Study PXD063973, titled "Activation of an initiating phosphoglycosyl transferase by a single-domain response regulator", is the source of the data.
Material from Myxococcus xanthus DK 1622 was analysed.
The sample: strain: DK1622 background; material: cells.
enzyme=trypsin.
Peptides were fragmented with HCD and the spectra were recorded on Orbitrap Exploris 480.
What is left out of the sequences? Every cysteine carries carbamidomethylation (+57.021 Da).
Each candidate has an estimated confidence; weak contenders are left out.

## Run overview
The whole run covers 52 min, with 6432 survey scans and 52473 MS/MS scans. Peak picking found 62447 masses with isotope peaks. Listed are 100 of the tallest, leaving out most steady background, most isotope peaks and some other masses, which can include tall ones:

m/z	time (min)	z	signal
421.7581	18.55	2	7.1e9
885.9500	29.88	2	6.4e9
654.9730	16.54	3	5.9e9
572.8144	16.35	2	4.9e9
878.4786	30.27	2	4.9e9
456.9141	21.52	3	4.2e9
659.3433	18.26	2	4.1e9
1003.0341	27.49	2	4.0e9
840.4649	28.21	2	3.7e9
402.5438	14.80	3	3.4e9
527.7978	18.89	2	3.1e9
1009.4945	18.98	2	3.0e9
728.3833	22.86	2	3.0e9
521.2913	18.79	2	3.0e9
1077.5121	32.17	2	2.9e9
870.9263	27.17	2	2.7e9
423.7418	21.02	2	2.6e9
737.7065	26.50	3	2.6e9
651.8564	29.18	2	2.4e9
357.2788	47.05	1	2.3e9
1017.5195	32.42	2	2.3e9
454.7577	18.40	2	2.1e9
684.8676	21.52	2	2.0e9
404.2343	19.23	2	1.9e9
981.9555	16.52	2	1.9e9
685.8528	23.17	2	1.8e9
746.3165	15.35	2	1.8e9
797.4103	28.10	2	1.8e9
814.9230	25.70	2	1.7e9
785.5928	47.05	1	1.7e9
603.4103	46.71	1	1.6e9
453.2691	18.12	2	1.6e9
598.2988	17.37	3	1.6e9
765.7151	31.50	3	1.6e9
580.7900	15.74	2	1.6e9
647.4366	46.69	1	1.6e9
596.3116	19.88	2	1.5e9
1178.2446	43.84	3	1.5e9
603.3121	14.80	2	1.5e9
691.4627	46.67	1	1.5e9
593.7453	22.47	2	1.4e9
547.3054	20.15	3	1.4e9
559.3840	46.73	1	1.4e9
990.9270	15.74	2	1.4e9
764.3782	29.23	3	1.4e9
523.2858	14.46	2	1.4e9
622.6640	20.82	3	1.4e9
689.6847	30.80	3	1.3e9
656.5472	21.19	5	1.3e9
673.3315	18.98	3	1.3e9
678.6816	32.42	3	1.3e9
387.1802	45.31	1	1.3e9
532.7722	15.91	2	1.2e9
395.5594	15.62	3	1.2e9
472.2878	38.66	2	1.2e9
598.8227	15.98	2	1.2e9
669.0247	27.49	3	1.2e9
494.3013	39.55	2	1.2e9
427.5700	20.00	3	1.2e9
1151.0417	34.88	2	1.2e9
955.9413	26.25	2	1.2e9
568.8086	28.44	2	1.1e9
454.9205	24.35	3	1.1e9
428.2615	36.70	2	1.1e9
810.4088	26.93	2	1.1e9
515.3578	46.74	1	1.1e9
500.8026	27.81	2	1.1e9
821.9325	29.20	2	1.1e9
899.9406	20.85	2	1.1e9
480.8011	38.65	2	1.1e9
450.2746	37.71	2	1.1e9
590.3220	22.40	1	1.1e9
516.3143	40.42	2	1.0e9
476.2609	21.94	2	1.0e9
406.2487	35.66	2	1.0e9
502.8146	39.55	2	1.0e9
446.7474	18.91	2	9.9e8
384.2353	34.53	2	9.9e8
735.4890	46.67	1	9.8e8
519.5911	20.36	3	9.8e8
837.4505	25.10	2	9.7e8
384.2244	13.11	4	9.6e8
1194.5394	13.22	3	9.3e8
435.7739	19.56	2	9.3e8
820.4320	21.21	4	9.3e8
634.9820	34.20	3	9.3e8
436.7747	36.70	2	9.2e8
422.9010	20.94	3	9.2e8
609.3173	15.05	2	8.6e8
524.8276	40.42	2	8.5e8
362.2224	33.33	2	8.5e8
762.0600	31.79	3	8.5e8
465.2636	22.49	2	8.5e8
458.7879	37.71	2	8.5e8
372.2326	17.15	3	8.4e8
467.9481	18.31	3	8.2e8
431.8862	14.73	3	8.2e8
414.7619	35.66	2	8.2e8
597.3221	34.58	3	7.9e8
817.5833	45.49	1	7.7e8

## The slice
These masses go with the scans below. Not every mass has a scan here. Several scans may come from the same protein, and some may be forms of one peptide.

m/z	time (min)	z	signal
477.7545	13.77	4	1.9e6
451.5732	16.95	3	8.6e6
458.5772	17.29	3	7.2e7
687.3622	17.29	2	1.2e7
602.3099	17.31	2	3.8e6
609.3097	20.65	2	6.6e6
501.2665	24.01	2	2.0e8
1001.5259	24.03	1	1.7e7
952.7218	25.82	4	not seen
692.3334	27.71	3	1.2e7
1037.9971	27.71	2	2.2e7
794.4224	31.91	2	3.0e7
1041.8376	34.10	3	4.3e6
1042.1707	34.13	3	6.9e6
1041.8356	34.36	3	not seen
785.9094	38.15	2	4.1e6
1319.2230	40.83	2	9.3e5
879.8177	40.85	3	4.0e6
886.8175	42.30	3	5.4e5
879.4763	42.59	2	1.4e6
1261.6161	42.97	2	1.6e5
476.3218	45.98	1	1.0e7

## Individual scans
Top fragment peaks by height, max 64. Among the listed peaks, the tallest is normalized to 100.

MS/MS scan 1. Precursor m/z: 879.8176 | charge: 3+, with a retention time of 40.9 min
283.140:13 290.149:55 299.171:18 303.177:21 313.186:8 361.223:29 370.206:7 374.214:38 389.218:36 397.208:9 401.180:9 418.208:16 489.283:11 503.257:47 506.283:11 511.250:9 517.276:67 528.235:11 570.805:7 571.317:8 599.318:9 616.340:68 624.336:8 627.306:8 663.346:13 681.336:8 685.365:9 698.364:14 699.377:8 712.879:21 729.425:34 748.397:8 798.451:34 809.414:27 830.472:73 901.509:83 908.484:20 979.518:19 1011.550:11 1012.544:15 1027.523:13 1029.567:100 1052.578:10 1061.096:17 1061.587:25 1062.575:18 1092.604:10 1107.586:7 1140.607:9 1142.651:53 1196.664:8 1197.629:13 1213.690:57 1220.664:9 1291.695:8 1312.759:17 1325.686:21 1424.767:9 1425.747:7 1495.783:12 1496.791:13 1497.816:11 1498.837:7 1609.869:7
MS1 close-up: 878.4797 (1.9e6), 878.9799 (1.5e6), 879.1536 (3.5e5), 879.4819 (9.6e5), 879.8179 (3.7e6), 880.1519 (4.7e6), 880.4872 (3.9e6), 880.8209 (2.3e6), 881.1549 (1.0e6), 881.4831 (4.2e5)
Rank 1: FAAVQPAINN(deam)LGQVAIQATLLEAAGR [55%] / FAAVQPAIN(deam)NLGQVAIQATLLEAAGR [45%]
The peaks do not settle the modification site.
Assigned peaks (first sequence):
y3	303.177
y4	374.214
y5	503.257
y6	616.340
y7	729.425
y8	830.472
y9	901.509
y10	1029.567
y11	1142.651
y12	1213.690
y13	1312.759
b3	290.149
b4	389.218
b5	517.276
b7	685.365
b8	798.451
b10	1027.523
b11	1140.607
b12	1197.629
b13	1325.686
b15	1495.783
y6-NH3	599.318
y10-H2O	1011.550
y10-H2O 2+	506.283
y12-NH3	1196.664
y21-NH3 2+	1052.578
a4	361.223
a5	489.283
internal-AVQ	299.171
internal-AIQ	313.186
internal-AAVQ	370.206
internal-PAINN(deam)	511.250
internal-PAINN(deam)L	624.336
b15 isotope	1496.791

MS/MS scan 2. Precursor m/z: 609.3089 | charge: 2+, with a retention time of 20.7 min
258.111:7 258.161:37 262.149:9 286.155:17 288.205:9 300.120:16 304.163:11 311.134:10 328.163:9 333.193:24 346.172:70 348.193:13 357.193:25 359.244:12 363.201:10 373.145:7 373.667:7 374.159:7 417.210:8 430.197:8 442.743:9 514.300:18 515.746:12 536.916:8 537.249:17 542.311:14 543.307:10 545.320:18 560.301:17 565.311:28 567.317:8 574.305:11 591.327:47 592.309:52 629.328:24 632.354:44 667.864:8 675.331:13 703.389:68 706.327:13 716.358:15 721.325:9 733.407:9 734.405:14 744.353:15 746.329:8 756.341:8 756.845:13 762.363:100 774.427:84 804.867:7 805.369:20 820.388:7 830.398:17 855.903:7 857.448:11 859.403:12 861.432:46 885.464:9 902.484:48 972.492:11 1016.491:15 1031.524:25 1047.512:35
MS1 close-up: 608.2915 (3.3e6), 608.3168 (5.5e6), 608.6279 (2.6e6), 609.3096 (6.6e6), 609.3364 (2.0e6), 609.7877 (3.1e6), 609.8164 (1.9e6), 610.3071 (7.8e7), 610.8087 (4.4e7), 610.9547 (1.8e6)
Rank 1: AVWVSDGENLK [99%]
Assigned peaks:
y5	560.301
y6	675.331
y7	762.363
y8	861.432
y9	1047.512
b3	357.193
y7-H2O	744.353
y9-NH3 2+	515.746
Apparently also in the isolation window: TSEQAASWALR, 2+, precursor 610.31. Ions: y2 288.205, y4 545.320, y5 632.354, y6 703.389, y7 774.427, y8 902.484, y9 1031.524

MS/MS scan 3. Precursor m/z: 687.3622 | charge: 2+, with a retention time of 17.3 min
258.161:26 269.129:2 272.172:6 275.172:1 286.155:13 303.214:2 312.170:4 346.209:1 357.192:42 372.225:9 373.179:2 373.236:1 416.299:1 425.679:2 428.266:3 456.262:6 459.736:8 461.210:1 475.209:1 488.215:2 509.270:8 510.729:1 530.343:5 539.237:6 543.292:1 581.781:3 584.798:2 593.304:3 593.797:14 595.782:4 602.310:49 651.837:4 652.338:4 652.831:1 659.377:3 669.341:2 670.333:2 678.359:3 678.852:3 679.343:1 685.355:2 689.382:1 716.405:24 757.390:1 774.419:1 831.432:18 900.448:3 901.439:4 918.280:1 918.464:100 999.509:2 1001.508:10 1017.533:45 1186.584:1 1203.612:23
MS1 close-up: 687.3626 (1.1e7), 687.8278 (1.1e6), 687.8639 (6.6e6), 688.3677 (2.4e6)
Compared with scan 2, this peptide measures about 156.11 Da heavier. The peaks in common include scan 2's b3. Shifted by that mass: scan 2's y5 to 716.405 (y6 here), y6 to 831.432 (y7 here), y7 to 918.464 (y8 here), y8 to 1017.533 (y9 here), y9 to 1203.612 (y10 here).
Rank 1: AVWVSDGENLKR [99%]
Assigned peaks:
y2	303.214
y3	416.299
y4	530.343
y6	716.405
y7	831.432
y8	918.464
y8 2+	459.736
y9	1017.533
y9 2+	509.270
y10	1203.612
y10 2+	602.310
y11 2+	651.837
b3	357.192
b4	456.262
b5	543.292
y8-H2O	900.448
y8-NH3	901.439
y10-NH3	1186.584
y10-H2O 2+	593.304
y10-NH3 2+	593.797
a4	428.266
precursor-H2O 2+	678.359
precursor-NH3 2+	678.852
internal-VW-CO	258.161
internal-VW	286.155
internal-WVSD	488.215
y11 2+ isotope	652.338

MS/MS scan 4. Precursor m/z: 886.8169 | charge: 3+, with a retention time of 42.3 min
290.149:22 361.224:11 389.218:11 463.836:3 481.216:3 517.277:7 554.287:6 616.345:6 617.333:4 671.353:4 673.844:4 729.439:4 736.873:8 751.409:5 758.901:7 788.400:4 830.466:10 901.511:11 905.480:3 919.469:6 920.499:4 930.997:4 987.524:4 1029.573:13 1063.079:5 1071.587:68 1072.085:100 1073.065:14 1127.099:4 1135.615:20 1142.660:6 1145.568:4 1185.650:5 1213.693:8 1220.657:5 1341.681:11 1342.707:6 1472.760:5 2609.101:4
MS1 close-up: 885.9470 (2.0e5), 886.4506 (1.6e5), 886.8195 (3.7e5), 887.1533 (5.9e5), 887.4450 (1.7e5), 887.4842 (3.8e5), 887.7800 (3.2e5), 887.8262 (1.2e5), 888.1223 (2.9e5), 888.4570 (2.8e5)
Rank 1: unassigned

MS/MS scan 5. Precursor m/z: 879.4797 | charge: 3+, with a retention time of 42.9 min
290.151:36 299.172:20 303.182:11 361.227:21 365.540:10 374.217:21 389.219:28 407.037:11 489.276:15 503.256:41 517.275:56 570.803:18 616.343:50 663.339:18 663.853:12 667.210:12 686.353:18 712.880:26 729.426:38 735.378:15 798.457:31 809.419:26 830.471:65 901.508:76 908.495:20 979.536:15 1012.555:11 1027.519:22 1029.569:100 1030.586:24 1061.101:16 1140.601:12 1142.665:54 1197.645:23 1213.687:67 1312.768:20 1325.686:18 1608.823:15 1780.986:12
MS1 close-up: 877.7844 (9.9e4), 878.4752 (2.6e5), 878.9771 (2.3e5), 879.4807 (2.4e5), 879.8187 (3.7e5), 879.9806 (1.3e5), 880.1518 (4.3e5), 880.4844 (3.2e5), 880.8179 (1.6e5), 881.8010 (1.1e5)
Rank 1: FAAVQPAINNLGQVAIQATLLEAAGR [90%]
Assigned peaks:
y3	303.182
y4	374.217
y5	503.256
y6	616.343
y7	729.426
y8	830.471
y9	901.508
y10	1029.569
y11	1142.665
y12	1213.687
y13	1312.768
b3	290.151
b4	389.219
b5	517.275
b8	798.457
y10-NH3	1012.555
internal-AVQ	299.172

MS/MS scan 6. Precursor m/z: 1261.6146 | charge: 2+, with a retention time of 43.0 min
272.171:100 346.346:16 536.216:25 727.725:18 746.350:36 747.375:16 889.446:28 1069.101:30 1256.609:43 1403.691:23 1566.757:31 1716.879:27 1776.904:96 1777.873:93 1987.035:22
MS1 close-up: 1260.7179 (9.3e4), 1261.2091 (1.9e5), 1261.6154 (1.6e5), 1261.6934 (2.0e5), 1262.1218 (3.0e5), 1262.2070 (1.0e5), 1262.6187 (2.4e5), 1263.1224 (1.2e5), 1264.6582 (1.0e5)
Rank 1: YWGEPIPIYFPVELAEGSSDPR [90%]
Assigned peaks:
y2	272.171
y12	1256.609
y13	1403.691
y14	1566.757
y16	1776.904
y18	1987.035
b4	536.216
b6	746.350

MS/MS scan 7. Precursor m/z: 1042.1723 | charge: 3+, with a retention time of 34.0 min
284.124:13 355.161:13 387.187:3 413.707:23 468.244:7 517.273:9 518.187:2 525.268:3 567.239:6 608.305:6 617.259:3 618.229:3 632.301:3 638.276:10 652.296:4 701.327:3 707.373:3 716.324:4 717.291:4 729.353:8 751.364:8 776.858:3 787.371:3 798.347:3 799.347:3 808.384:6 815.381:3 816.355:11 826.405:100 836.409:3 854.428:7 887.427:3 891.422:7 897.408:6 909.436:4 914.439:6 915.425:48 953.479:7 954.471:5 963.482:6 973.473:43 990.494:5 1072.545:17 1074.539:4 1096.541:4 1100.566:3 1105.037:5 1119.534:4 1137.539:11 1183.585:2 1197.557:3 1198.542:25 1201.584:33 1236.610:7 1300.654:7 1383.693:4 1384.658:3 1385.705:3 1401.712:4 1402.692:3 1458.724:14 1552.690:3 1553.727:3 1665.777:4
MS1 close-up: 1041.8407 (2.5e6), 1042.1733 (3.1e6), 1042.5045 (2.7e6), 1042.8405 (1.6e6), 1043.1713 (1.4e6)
Rank 1: VVAQN(deam)GMDVPGEPGEAIGTVEVFPPDINDR with an M+1 precursor [85%]
Assigned peaks:
y4	517.273
y5	632.301
y6	729.353
y7	826.405
y7 2+	413.707
y8	973.473
y9	1072.545
y10	1201.584
y11	1300.654
y12	1401.712
y13	1458.724
y18 2+	963.482
y21 2+	1105.037
b7	701.327
b8	816.355
b9	915.425
b12	1198.542
b16	1552.690
b17	1665.777
y10-H2O	1183.585
y12-H2O	1383.693
y18-H2O 2+	954.471
b8-H2O	798.347
b9-H2O	897.408
a9	887.427
internal-PGE	284.124
internal-PGEA	355.161
internal-GTVE	387.187
internal-PGEAI	468.244
internal-PGEAIG	525.268
internal-PGEPGE	567.239
internal-PPDIND	652.296
b8-H2O isotope	799.347

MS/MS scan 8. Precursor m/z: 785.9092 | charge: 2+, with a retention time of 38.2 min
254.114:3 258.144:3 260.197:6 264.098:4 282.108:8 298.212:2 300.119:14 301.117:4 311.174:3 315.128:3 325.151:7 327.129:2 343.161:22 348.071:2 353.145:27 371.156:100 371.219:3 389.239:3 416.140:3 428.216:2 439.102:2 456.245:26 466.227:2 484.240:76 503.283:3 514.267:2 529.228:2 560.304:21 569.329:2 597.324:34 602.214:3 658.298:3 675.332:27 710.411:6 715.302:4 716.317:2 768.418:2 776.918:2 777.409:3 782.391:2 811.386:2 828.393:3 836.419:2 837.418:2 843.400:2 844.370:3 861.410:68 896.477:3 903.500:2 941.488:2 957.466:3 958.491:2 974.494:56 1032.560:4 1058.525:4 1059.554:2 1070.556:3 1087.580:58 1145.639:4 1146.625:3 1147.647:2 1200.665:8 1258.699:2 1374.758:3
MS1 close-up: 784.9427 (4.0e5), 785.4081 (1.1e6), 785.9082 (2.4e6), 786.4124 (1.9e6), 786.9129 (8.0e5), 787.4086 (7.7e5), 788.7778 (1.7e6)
Rank 1: (pyro)-QSTAILLWDGNELK [99%]
Assigned peaks:
y2	260.197
y3	389.239
y4	503.283
y5	560.304
y6	675.332
y7	861.410
y8	974.494
y9	1087.580
y10	1200.665
b3	300.119
b4	371.156
b5	484.240
b6	597.324
b7	710.411
y6-NH3	658.298
y7-H2O	843.400
y8-NH3	957.466
y9-NH3	1070.556
b3-H2O	282.108
b4-H2O	353.145
b5-H2O	466.227
a4	343.161
a5	456.245
a6	569.329
internal-AIL	298.212
internal-GNE	301.117
internal-DGNE	416.140

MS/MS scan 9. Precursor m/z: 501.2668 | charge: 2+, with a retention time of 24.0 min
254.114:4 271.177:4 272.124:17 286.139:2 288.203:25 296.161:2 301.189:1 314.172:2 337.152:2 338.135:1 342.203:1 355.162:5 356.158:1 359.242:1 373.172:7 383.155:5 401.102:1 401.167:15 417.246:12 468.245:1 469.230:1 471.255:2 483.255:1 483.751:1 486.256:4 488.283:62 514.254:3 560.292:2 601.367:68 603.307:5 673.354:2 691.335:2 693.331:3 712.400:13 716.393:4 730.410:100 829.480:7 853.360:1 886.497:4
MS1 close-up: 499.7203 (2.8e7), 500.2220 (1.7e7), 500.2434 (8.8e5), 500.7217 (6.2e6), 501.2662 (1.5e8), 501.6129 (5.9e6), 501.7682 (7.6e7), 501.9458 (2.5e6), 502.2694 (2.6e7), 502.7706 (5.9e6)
Rank 1: VGEDIEALR [99%]
Assigned peaks:
y2	288.203
y3	359.242
y4	488.283
y5	601.367
y5 2+	301.189
y6	716.393
b3	286.139
b4	401.167
b5	514.254
y2-NH3	271.177
y4-NH3	471.255
b4-H2O	383.155
a4	373.172
a5	486.256
internal-IEA-H2O	296.161
internal-IEA	314.172

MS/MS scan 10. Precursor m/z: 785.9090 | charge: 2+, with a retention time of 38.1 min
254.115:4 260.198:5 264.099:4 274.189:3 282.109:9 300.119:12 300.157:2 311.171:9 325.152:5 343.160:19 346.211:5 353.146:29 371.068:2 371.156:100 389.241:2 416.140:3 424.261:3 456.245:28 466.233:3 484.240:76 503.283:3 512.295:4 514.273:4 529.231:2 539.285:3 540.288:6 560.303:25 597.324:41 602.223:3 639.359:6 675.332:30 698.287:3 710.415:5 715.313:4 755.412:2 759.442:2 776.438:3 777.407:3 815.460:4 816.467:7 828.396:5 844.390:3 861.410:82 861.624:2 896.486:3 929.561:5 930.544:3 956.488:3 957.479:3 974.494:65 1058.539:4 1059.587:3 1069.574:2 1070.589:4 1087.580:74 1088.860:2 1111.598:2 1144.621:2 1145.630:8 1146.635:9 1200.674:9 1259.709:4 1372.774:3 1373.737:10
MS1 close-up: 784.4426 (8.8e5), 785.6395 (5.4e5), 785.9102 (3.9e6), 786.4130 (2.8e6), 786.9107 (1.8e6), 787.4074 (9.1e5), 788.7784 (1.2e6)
Same precursor as scan 8 and at about the same time. The peaks in common include that scan's y3, y4, y5, y6, y7, y8, y9 and y10.
Rank 1: (pyro)-QSTAILLWDGNELK [99%]
Assigned peaks:
y2	260.198
y3	389.241
y4	503.283
y5	560.303
y6	675.332
y7	861.410
y8	974.494
y9	1087.580
y10	1200.674
b3	300.119
b4	371.156
b5	484.240
b6	597.324
b7	710.415
b8	896.486
y7-NH3	844.390
y8-H2O	956.488
y9-H2O	1069.574
b3-H2O	282.109
b4-H2O	353.146
b5-H2O	466.233
a4	343.160
a5	456.245
internal-DGNE	416.140

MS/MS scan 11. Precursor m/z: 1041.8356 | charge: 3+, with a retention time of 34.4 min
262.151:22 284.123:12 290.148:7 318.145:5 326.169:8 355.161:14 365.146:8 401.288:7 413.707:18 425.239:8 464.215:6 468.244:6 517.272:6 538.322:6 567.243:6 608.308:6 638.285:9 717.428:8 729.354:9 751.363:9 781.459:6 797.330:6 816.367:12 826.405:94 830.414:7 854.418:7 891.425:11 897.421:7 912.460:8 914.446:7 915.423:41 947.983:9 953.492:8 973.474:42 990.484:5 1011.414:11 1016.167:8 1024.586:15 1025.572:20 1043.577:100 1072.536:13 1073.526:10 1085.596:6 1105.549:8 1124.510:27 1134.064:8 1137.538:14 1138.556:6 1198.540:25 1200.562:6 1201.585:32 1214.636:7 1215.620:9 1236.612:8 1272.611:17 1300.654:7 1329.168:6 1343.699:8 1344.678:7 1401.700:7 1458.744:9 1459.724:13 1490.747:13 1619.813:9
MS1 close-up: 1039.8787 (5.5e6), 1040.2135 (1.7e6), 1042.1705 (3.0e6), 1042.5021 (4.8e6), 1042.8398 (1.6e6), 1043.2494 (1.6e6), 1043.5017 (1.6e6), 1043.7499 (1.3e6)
Rank 1: VVAQN(deam)GMDVPGEPGEAIGTVEVFPPDINDR [80%]
Assigned peaks:
y2	290.148
y4	517.272
y6	729.354
y7	826.405
y7 2+	413.707
y8	973.474
y9	1072.536
y10	1201.585
y11	1300.654
y12	1401.700
b9	915.423
b12	1198.540
b9-H2O	897.421
internal-PGE	284.123
internal-PDI	326.169
internal-PGEA	355.161
internal-PGEAI	468.244
internal-PGEPGE	567.243

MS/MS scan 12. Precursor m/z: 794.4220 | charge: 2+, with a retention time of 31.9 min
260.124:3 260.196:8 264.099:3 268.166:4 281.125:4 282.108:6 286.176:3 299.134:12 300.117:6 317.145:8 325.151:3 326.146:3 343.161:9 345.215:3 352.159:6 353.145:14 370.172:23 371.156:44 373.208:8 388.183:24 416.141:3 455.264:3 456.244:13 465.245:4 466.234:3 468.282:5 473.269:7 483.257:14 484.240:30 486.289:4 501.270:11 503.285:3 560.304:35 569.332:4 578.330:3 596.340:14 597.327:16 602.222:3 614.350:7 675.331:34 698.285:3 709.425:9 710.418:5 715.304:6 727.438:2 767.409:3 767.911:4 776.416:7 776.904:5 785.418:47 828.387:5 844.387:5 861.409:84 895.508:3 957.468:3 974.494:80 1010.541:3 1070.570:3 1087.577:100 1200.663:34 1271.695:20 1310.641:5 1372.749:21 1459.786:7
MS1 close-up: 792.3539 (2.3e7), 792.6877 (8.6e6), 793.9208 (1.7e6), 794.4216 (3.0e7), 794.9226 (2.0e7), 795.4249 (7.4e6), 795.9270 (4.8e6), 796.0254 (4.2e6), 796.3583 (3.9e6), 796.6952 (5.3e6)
Relative to scan 8, this peptide measures about 17.03 Da heavier. Shared peaks include that scan's y2, y4, y5, y6, y7, y8, y9 and y10. Moved by the same mass: scan 8's b3 to 317.145, b4 to 388.183, b5 to 501.270, b6 to 614.350, b7 to 727.438.
Rank 1: QSTAILLWDGNELK [99%]
Assigned peaks:
y2	260.196
y4	503.285
y5	560.304
y6	675.331
y7	861.409
y8	974.494
y9	1087.577
y10	1200.663
y11	1271.695
y12	1372.749
y13	1459.786
b3	317.145
b4	388.183
b5	501.270
b6	614.350
b7	727.438
y7-NH3	844.387
y8-NH3	957.468
b3-H2O	299.134
b3-NH3	300.117
b4-H2O	370.172
b4-NH3	371.156
b5-H2O	483.257
b5-NH3	484.240
b6-H2O	596.340
b6-NH3	597.327
b7-H2O	709.425
b8-H2O	895.508
b12-H2O	1310.641
a5	473.269
precursor-H2O 2+	785.418
internal-STA	260.124
internal-TAI-H2O	268.166
internal-TAI	286.176
internal-STAI	373.208
internal-DGNE	416.141

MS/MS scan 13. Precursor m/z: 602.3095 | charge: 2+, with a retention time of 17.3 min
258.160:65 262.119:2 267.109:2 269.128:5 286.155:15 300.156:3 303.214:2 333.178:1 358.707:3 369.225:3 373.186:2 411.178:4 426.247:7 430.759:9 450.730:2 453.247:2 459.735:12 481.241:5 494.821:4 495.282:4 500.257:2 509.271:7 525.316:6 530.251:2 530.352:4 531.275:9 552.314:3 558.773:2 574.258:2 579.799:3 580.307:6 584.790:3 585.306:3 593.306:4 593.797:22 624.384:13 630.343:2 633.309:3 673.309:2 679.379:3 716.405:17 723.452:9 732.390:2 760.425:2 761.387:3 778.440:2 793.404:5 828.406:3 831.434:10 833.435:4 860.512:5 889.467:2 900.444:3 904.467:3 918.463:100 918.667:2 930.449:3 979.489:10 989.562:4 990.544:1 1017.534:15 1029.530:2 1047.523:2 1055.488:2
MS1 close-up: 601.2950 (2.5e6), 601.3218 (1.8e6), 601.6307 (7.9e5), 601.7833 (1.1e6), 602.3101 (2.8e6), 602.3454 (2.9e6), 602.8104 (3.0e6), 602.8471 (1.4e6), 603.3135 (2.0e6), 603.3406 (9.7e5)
Against scan 3, this peptide measures about 170.11 Da lighter. The two peak together, so the shorter may have broken off the longer in the ion source. The peaks in common include that scan's y2, y6, y7, y8, y8 2+, y9 and y9 2+. Moved by the same mass: that scan's b4 to 286.155 (b2 here), b5 to 373.186 (b3 here).
Rank 1: WVSDGENLKR [99%]
Assigned peaks:
y2	303.214
y6	716.405
y6 2+	358.707
y7	831.434
y8	918.463
y8 2+	459.735
y9	1017.534
y9 2+	509.271
b2	286.155
b3	373.186
y8-H2O 2+	450.730
a2	258.160
precursor-H2O 2+	593.306
precursor-NH3 2+	593.797

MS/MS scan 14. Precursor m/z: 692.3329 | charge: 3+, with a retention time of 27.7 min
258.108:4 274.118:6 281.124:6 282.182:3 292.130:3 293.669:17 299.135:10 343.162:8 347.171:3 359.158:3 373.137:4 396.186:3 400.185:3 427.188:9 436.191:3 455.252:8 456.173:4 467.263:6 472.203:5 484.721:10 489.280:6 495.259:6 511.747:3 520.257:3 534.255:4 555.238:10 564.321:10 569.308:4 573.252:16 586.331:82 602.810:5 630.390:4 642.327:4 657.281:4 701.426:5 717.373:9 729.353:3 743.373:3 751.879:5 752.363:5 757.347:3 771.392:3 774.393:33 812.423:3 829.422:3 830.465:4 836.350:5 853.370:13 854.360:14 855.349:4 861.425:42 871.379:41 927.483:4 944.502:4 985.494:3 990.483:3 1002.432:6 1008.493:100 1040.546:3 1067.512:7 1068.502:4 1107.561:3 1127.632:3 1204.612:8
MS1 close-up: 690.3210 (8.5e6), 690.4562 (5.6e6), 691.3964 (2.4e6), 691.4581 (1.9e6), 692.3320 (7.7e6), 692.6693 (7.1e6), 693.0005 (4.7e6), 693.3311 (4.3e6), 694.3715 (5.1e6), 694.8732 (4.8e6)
Rank 1: VDQETPSNPVFSGMPSINR [99%]
Assigned peaks:
y4	489.280
y5	586.331
y5 2+	293.669
y6	717.373
y7	774.393
y8	861.425
y9	1008.493
y10	1107.561
y11	1204.612
y11 2+	602.810
y14 2+	751.879
b3	343.162
b4	472.203
b5	573.252
b8	871.379
b10	1067.512
y5-NH3	569.308
y9-H2O	990.483
b5-H2O	555.238
b8-H2O	853.370
b8-NH3	854.360
internal-QE	258.108
internal-FSG-H2O	274.118
internal-PSN-H2O	281.124
internal-FSG	292.130
internal-PSN	299.135
internal-QET	359.158
internal-DQE	373.137
internal-PSNP	396.186
internal-TPSN	400.185
internal-PSNPV	495.259
internal-PSNPVF	642.327

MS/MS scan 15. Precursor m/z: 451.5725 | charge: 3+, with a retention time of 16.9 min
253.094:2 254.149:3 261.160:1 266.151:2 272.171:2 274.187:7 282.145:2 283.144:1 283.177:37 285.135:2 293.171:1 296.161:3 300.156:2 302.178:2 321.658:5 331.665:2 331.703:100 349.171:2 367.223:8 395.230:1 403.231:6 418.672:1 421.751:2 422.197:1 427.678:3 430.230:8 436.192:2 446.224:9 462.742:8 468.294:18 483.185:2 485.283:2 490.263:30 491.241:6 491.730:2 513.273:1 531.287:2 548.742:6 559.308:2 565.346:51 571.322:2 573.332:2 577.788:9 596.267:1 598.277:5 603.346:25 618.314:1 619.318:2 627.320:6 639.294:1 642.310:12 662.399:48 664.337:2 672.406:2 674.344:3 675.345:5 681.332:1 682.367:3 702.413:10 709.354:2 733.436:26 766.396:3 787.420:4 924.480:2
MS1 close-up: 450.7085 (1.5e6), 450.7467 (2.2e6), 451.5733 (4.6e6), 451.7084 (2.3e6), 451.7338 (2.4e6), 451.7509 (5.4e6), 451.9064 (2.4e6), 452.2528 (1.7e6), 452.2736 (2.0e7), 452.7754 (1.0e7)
Rank 1: VVTEHDILPSDK [90%]
Assigned peaks:
y3	349.171
y4	446.224
y5	559.308
y7	787.420
y8	924.480
y8 2+	462.742
y10 2+	577.788
y11 2+	627.320
y11-H2O 2+	618.314
Apparently also in the isolation window: EAVLSEVR, 2+, precursor 451.75. Ions: y2 274.187, b3 300.156, y3 403.231, y4 490.263, y5 603.346, y6 702.413

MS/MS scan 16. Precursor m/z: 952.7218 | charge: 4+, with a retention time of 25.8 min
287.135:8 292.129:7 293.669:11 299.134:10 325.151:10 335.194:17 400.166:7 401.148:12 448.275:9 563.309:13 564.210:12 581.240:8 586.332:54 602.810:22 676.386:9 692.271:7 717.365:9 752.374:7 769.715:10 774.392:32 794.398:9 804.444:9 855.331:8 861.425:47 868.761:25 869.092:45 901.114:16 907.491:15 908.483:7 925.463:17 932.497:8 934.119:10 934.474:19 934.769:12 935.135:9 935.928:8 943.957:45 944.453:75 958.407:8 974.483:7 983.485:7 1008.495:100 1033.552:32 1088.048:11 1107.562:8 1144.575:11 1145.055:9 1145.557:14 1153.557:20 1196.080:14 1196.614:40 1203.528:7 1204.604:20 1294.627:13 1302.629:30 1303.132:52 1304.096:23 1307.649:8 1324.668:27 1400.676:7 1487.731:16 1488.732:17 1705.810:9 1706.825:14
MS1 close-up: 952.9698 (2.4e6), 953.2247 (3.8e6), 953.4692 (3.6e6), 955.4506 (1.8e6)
Compared with scan 14, this peptide measures about 1732.88 Da heavier. The peaks in common include that scan's y5 2+, y6, y7, y8, y9, y10, y11 and y11 2+.
Rank 1: VVTEHDILPSDKGDARVDQETPSNPVFSGMPSINR [90%]
Assigned peaks:
y5	586.332
y5 2+	293.669
y6	717.365
y7	774.392
y8	861.425
y9	1008.495
y10	1107.562
y11	1204.604
y11 2+	602.810
b7	794.398
b8	907.491
b18 2+	974.483
b21 2+	1153.557
b24 2+	1302.629
b24 3+	868.761
b25 3+	901.114
b26 2+	1400.676
b26 3+	934.119
b14-H2O	1488.732
b17-NH3 2+	908.483
b21-H2O 2+	1144.575
b21-NH3 2+	1145.055
internal-FSG	292.129
internal-PSN	299.134
b24 3+ isotope	869.092
b21-NH3 2+ isotope	1145.557
b24 2+ isotope	1303.132

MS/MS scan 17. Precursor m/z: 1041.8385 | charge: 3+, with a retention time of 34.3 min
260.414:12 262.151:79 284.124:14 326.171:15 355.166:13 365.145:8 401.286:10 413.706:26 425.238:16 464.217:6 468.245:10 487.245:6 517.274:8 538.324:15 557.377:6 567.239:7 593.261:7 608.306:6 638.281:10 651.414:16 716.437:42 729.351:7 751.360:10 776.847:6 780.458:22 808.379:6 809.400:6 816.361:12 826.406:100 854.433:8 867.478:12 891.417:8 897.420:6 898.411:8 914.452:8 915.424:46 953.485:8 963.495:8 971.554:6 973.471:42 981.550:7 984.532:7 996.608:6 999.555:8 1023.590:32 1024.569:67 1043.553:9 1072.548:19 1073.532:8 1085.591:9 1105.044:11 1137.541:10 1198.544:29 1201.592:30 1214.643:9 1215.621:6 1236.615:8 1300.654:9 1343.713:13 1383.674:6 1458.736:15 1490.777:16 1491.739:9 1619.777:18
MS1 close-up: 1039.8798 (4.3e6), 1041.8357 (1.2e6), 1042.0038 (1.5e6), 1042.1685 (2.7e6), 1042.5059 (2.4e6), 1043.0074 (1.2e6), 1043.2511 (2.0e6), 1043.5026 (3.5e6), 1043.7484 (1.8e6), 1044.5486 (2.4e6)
Rank 1: VVAQN(deam)GMDVPGEPGEAIGTVEVFPPDINDR [80%]
Assigned peaks:
y4	517.274
y6	729.351
y7	826.406
y7 2+	413.706
y8	973.471
y8 2+	487.245
y9	1072.548
y10	1201.592
y11	1300.654
y13	1458.736
y18 2+	963.495
y21 2+	1105.044
b8	816.361
b9	915.424
b12	1198.544
y12-H2O	1383.674
b9-H2O	897.420
b9-NH3	898.411
internal-PGE	284.124
internal-PDI	326.171
internal-PGEAI	468.245
internal-PGEPGE	567.239

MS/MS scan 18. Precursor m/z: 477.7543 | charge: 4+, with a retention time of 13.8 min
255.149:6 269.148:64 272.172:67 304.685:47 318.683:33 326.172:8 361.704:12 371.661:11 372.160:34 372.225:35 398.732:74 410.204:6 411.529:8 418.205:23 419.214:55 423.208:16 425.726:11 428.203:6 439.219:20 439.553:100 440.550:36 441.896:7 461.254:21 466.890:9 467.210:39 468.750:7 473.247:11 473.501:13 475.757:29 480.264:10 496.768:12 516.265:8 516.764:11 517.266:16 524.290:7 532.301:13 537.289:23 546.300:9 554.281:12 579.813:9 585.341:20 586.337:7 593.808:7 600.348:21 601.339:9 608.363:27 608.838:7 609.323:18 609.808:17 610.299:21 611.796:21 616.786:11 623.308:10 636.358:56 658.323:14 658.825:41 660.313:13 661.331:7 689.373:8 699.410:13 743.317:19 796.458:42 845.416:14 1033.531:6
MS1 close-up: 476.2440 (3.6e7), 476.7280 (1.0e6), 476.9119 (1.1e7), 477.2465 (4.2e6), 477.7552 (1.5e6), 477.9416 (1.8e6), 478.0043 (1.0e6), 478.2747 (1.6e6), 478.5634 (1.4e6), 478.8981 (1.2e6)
Rank 1: RVVTEHDILPSDKGDAR [99%]
Assigned peaks:
y4	418.205
y5	546.300
y6	661.331
y8	845.416
y8 2+	423.208
y11 2+	593.808
y12 3+	441.896
b5	585.341
b6 2+	361.704
b7 2+	419.214
b8 2+	475.757
b9 2+	532.301
b7-H2O 2+	410.204
precursor-H2O 4+	473.247
precursor-NH3 4+	473.501
Apparently also in the isolation window: RVSHGVPVEVPAGK, 3+, precursor 477.94. Ions: y4 372.225, b5 537.289, b6 636.358, y7 699.410, y8 796.458

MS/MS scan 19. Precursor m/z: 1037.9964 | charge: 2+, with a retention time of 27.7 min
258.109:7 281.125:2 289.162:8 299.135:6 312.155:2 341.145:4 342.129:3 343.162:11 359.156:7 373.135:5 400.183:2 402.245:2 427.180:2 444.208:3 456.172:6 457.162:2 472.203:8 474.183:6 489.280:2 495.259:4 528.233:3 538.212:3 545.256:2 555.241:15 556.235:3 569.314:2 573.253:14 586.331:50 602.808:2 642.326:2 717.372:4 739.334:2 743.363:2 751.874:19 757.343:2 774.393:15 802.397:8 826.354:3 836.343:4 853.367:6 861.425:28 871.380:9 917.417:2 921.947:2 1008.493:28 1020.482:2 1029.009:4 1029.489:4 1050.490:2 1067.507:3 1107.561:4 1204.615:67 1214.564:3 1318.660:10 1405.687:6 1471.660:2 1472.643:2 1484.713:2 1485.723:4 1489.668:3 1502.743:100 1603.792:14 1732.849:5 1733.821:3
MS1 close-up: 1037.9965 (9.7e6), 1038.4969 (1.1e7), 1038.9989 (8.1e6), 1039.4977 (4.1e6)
The same neutral mass as scan 14, in a different charge state and at about the same time. The peaks in common include scan 14's y6, y7, y8, y9, y10, y11, y11 2+ and y14 2+.
Rank 1: VDQETPSNPVFSGMPSINR [99%]
Assigned peaks:
y2	289.162
y3	402.245
y4	489.280
y5	586.331
y6	717.372
y7	774.393
y8	861.425
y9	1008.493
y10	1107.561
y11	1204.615
y11 2+	602.808
y12	1318.660
y13	1405.687
y14	1502.743
y14 2+	751.874
y15	1603.792
y15 2+	802.397
y16	1732.849
b3	343.162
b4	472.203
b5	573.253
b7	757.343
b8	871.380
b10	1067.507
b11	1214.564
b14	1489.668
y14-NH3	1485.723
y14-NH3 2+	743.363
y17-H2O 2+	921.947
b5-H2O	555.241
b8-H2O	853.367
b14-H2O	1471.660
b14-NH3	1472.643
a4	444.208
a5	545.256
precursor-NH3 2+	1029.489
internal-QE	258.109
internal-PSN-H2O	281.125
internal-PSN	299.135
internal-QET-H2O	341.145
internal-QET	359.156
internal-DQE	373.135
internal-TPSN	400.183
internal-DQET	474.183
internal-PSNPV	495.259
internal-PSNPVF	642.326

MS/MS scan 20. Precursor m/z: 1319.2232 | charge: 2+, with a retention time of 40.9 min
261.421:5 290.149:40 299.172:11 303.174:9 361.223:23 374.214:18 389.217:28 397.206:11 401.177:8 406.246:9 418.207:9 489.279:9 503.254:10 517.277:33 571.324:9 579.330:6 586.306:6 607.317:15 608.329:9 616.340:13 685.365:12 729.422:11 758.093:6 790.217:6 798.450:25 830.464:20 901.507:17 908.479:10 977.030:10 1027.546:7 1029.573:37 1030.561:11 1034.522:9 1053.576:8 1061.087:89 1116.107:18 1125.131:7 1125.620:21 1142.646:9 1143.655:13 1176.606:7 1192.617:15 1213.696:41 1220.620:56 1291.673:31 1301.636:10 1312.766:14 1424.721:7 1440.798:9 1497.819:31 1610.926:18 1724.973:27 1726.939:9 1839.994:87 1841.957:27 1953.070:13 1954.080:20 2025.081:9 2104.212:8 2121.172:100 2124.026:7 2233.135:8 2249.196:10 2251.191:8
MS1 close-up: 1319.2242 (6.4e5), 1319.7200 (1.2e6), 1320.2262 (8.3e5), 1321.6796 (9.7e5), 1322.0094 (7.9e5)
Compared with scan 5, the neutral mass is about 1.01 Da heavier. The peaks in common include that scan's y6, y7, y8, y9, y10, y11, y12 and y13.
Rank 1: FAAVQPAIN(deam)NLGQVAIQATLLEAAGR [85%] / FAAVQPAINN(deam)LGQVAIQATLLEAAGR [10%]
The peaks do not settle the modification site.
Assigned peaks (first sequence):
y3	303.174
y4	374.214
y5	503.254
y6	616.340
y7	729.422
y8	830.464
y9	901.507
y10	1029.573
y11	1142.646
y12	1213.696
y13	1312.766
y14	1440.798
y15	1497.819
y16	1610.926
y17	1724.973
y18	1839.994
y19	1953.070
y19 2+	977.030
y21	2121.172
y21 2+	1061.087
y22	2249.196
y22 2+	1125.131
b3	290.149
b4	389.217
b5	517.277
b7	685.365
b8	798.450
y11-NH3	1125.620
y22-H2O 2+	1116.107
a4	361.223
a5	489.279
internal-AVQ	299.172
internal-PAIN(deam)	397.206
y11 isotope	1143.655
y19 isotope	1954.080

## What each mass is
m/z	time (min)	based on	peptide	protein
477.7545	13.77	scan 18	RVVTEHDILPSDKGDAR	MYXO-CTERM domain-containing protein (Q1D177)
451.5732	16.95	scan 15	VVTEHDILPSDK	MYXO-CTERM domain-containing protein (Q1D177)
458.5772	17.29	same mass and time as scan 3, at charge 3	AVWVSDGENLKR	MYXO-CTERM domain-containing protein (Q1D177)
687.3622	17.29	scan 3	AVWVSDGENLKR	MYXO-CTERM domain-containing protein (Q1D177)
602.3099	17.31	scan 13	WVSDGENLKR	MYXO-CTERM domain-containing protein (Q1D177)
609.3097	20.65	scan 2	AVWVSDGENLK	MYXO-CTERM domain-containing protein (Q1D177)
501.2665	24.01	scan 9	VGEDIEALR	leuS
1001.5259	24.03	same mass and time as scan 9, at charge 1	VGEDIEALR	leuS
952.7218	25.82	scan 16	VVTEHDILPSDKGDARVDQETPSNPVFSGMPSINR	MYXO-CTERM domain-containing protein (Q1D177)
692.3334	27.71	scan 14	VDQETPSNPVFSGMPSINR	MYXO-CTERM domain-containing protein (Q1D177)
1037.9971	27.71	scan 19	VDQETPSNPVFSGMPSINR	MYXO-CTERM domain-containing protein (Q1D177)
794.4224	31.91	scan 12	QSTAILLWDGNELK	MYXO-CTERM domain-containing protein (Q1D177)
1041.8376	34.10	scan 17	VVAQN(deam)GMDVPGEPGEAIGTVEVFPPDINDR (uncertain)	MYXO-CTERM domain-containing protein (Q1D177), if the peptide is right
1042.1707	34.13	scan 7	VVAQN(deam)GMDVPGEPGEAIGTVEVFPPDINDR with an M+1 precursor	MYXO-CTERM domain-containing protein (Q1D177)
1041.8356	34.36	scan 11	VVAQN(deam)GMDVPGEPGEAIGTVEVFPPDINDR (uncertain)	MYXO-CTERM domain-containing protein (Q1D177), if the peptide is right
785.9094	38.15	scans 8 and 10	(pyro)-QSTAILLWDGNELK	MYXO-CTERM domain-containing protein (Q1D177)
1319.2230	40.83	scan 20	FAAVQPAIN(deam)NLGQVAIQATLLEAAGR (site uncertain)	MYXO-CTERM domain-containing protein (Q1D177)
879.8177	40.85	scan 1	FAAVQPAINN(deam)LGQVAIQATLLEAAGR (site uncertain)	MYXO-CTERM domain-containing protein (Q1D177)
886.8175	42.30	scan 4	unknown	-
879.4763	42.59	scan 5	FAAVQPAINNLGQVAIQATLLEAAGR	MYXO-CTERM domain-containing protein (Q1D177)
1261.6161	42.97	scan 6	YWGEPIPIYFPVELAEGSSDPR	leuS
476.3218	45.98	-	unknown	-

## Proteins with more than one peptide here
- Scans 1, 2, 3, 5, 7, 8, 10, 12, 13, 14, 15, 16, 18, 19 and 20: 10 peptides of MYXO-CTERM domain-containing protein (MXAN_5453, Q1D177). These scans cover residues 327-396 and 412-458 of its 605 residues. Scans 11 and 17 may belong here too.
- Scans 6 and 9: 2 peptides of Leucine--tRNA ligase (leuS, Q1D544). These scans cover residues 432-453 and 688-696 of its 828 residues.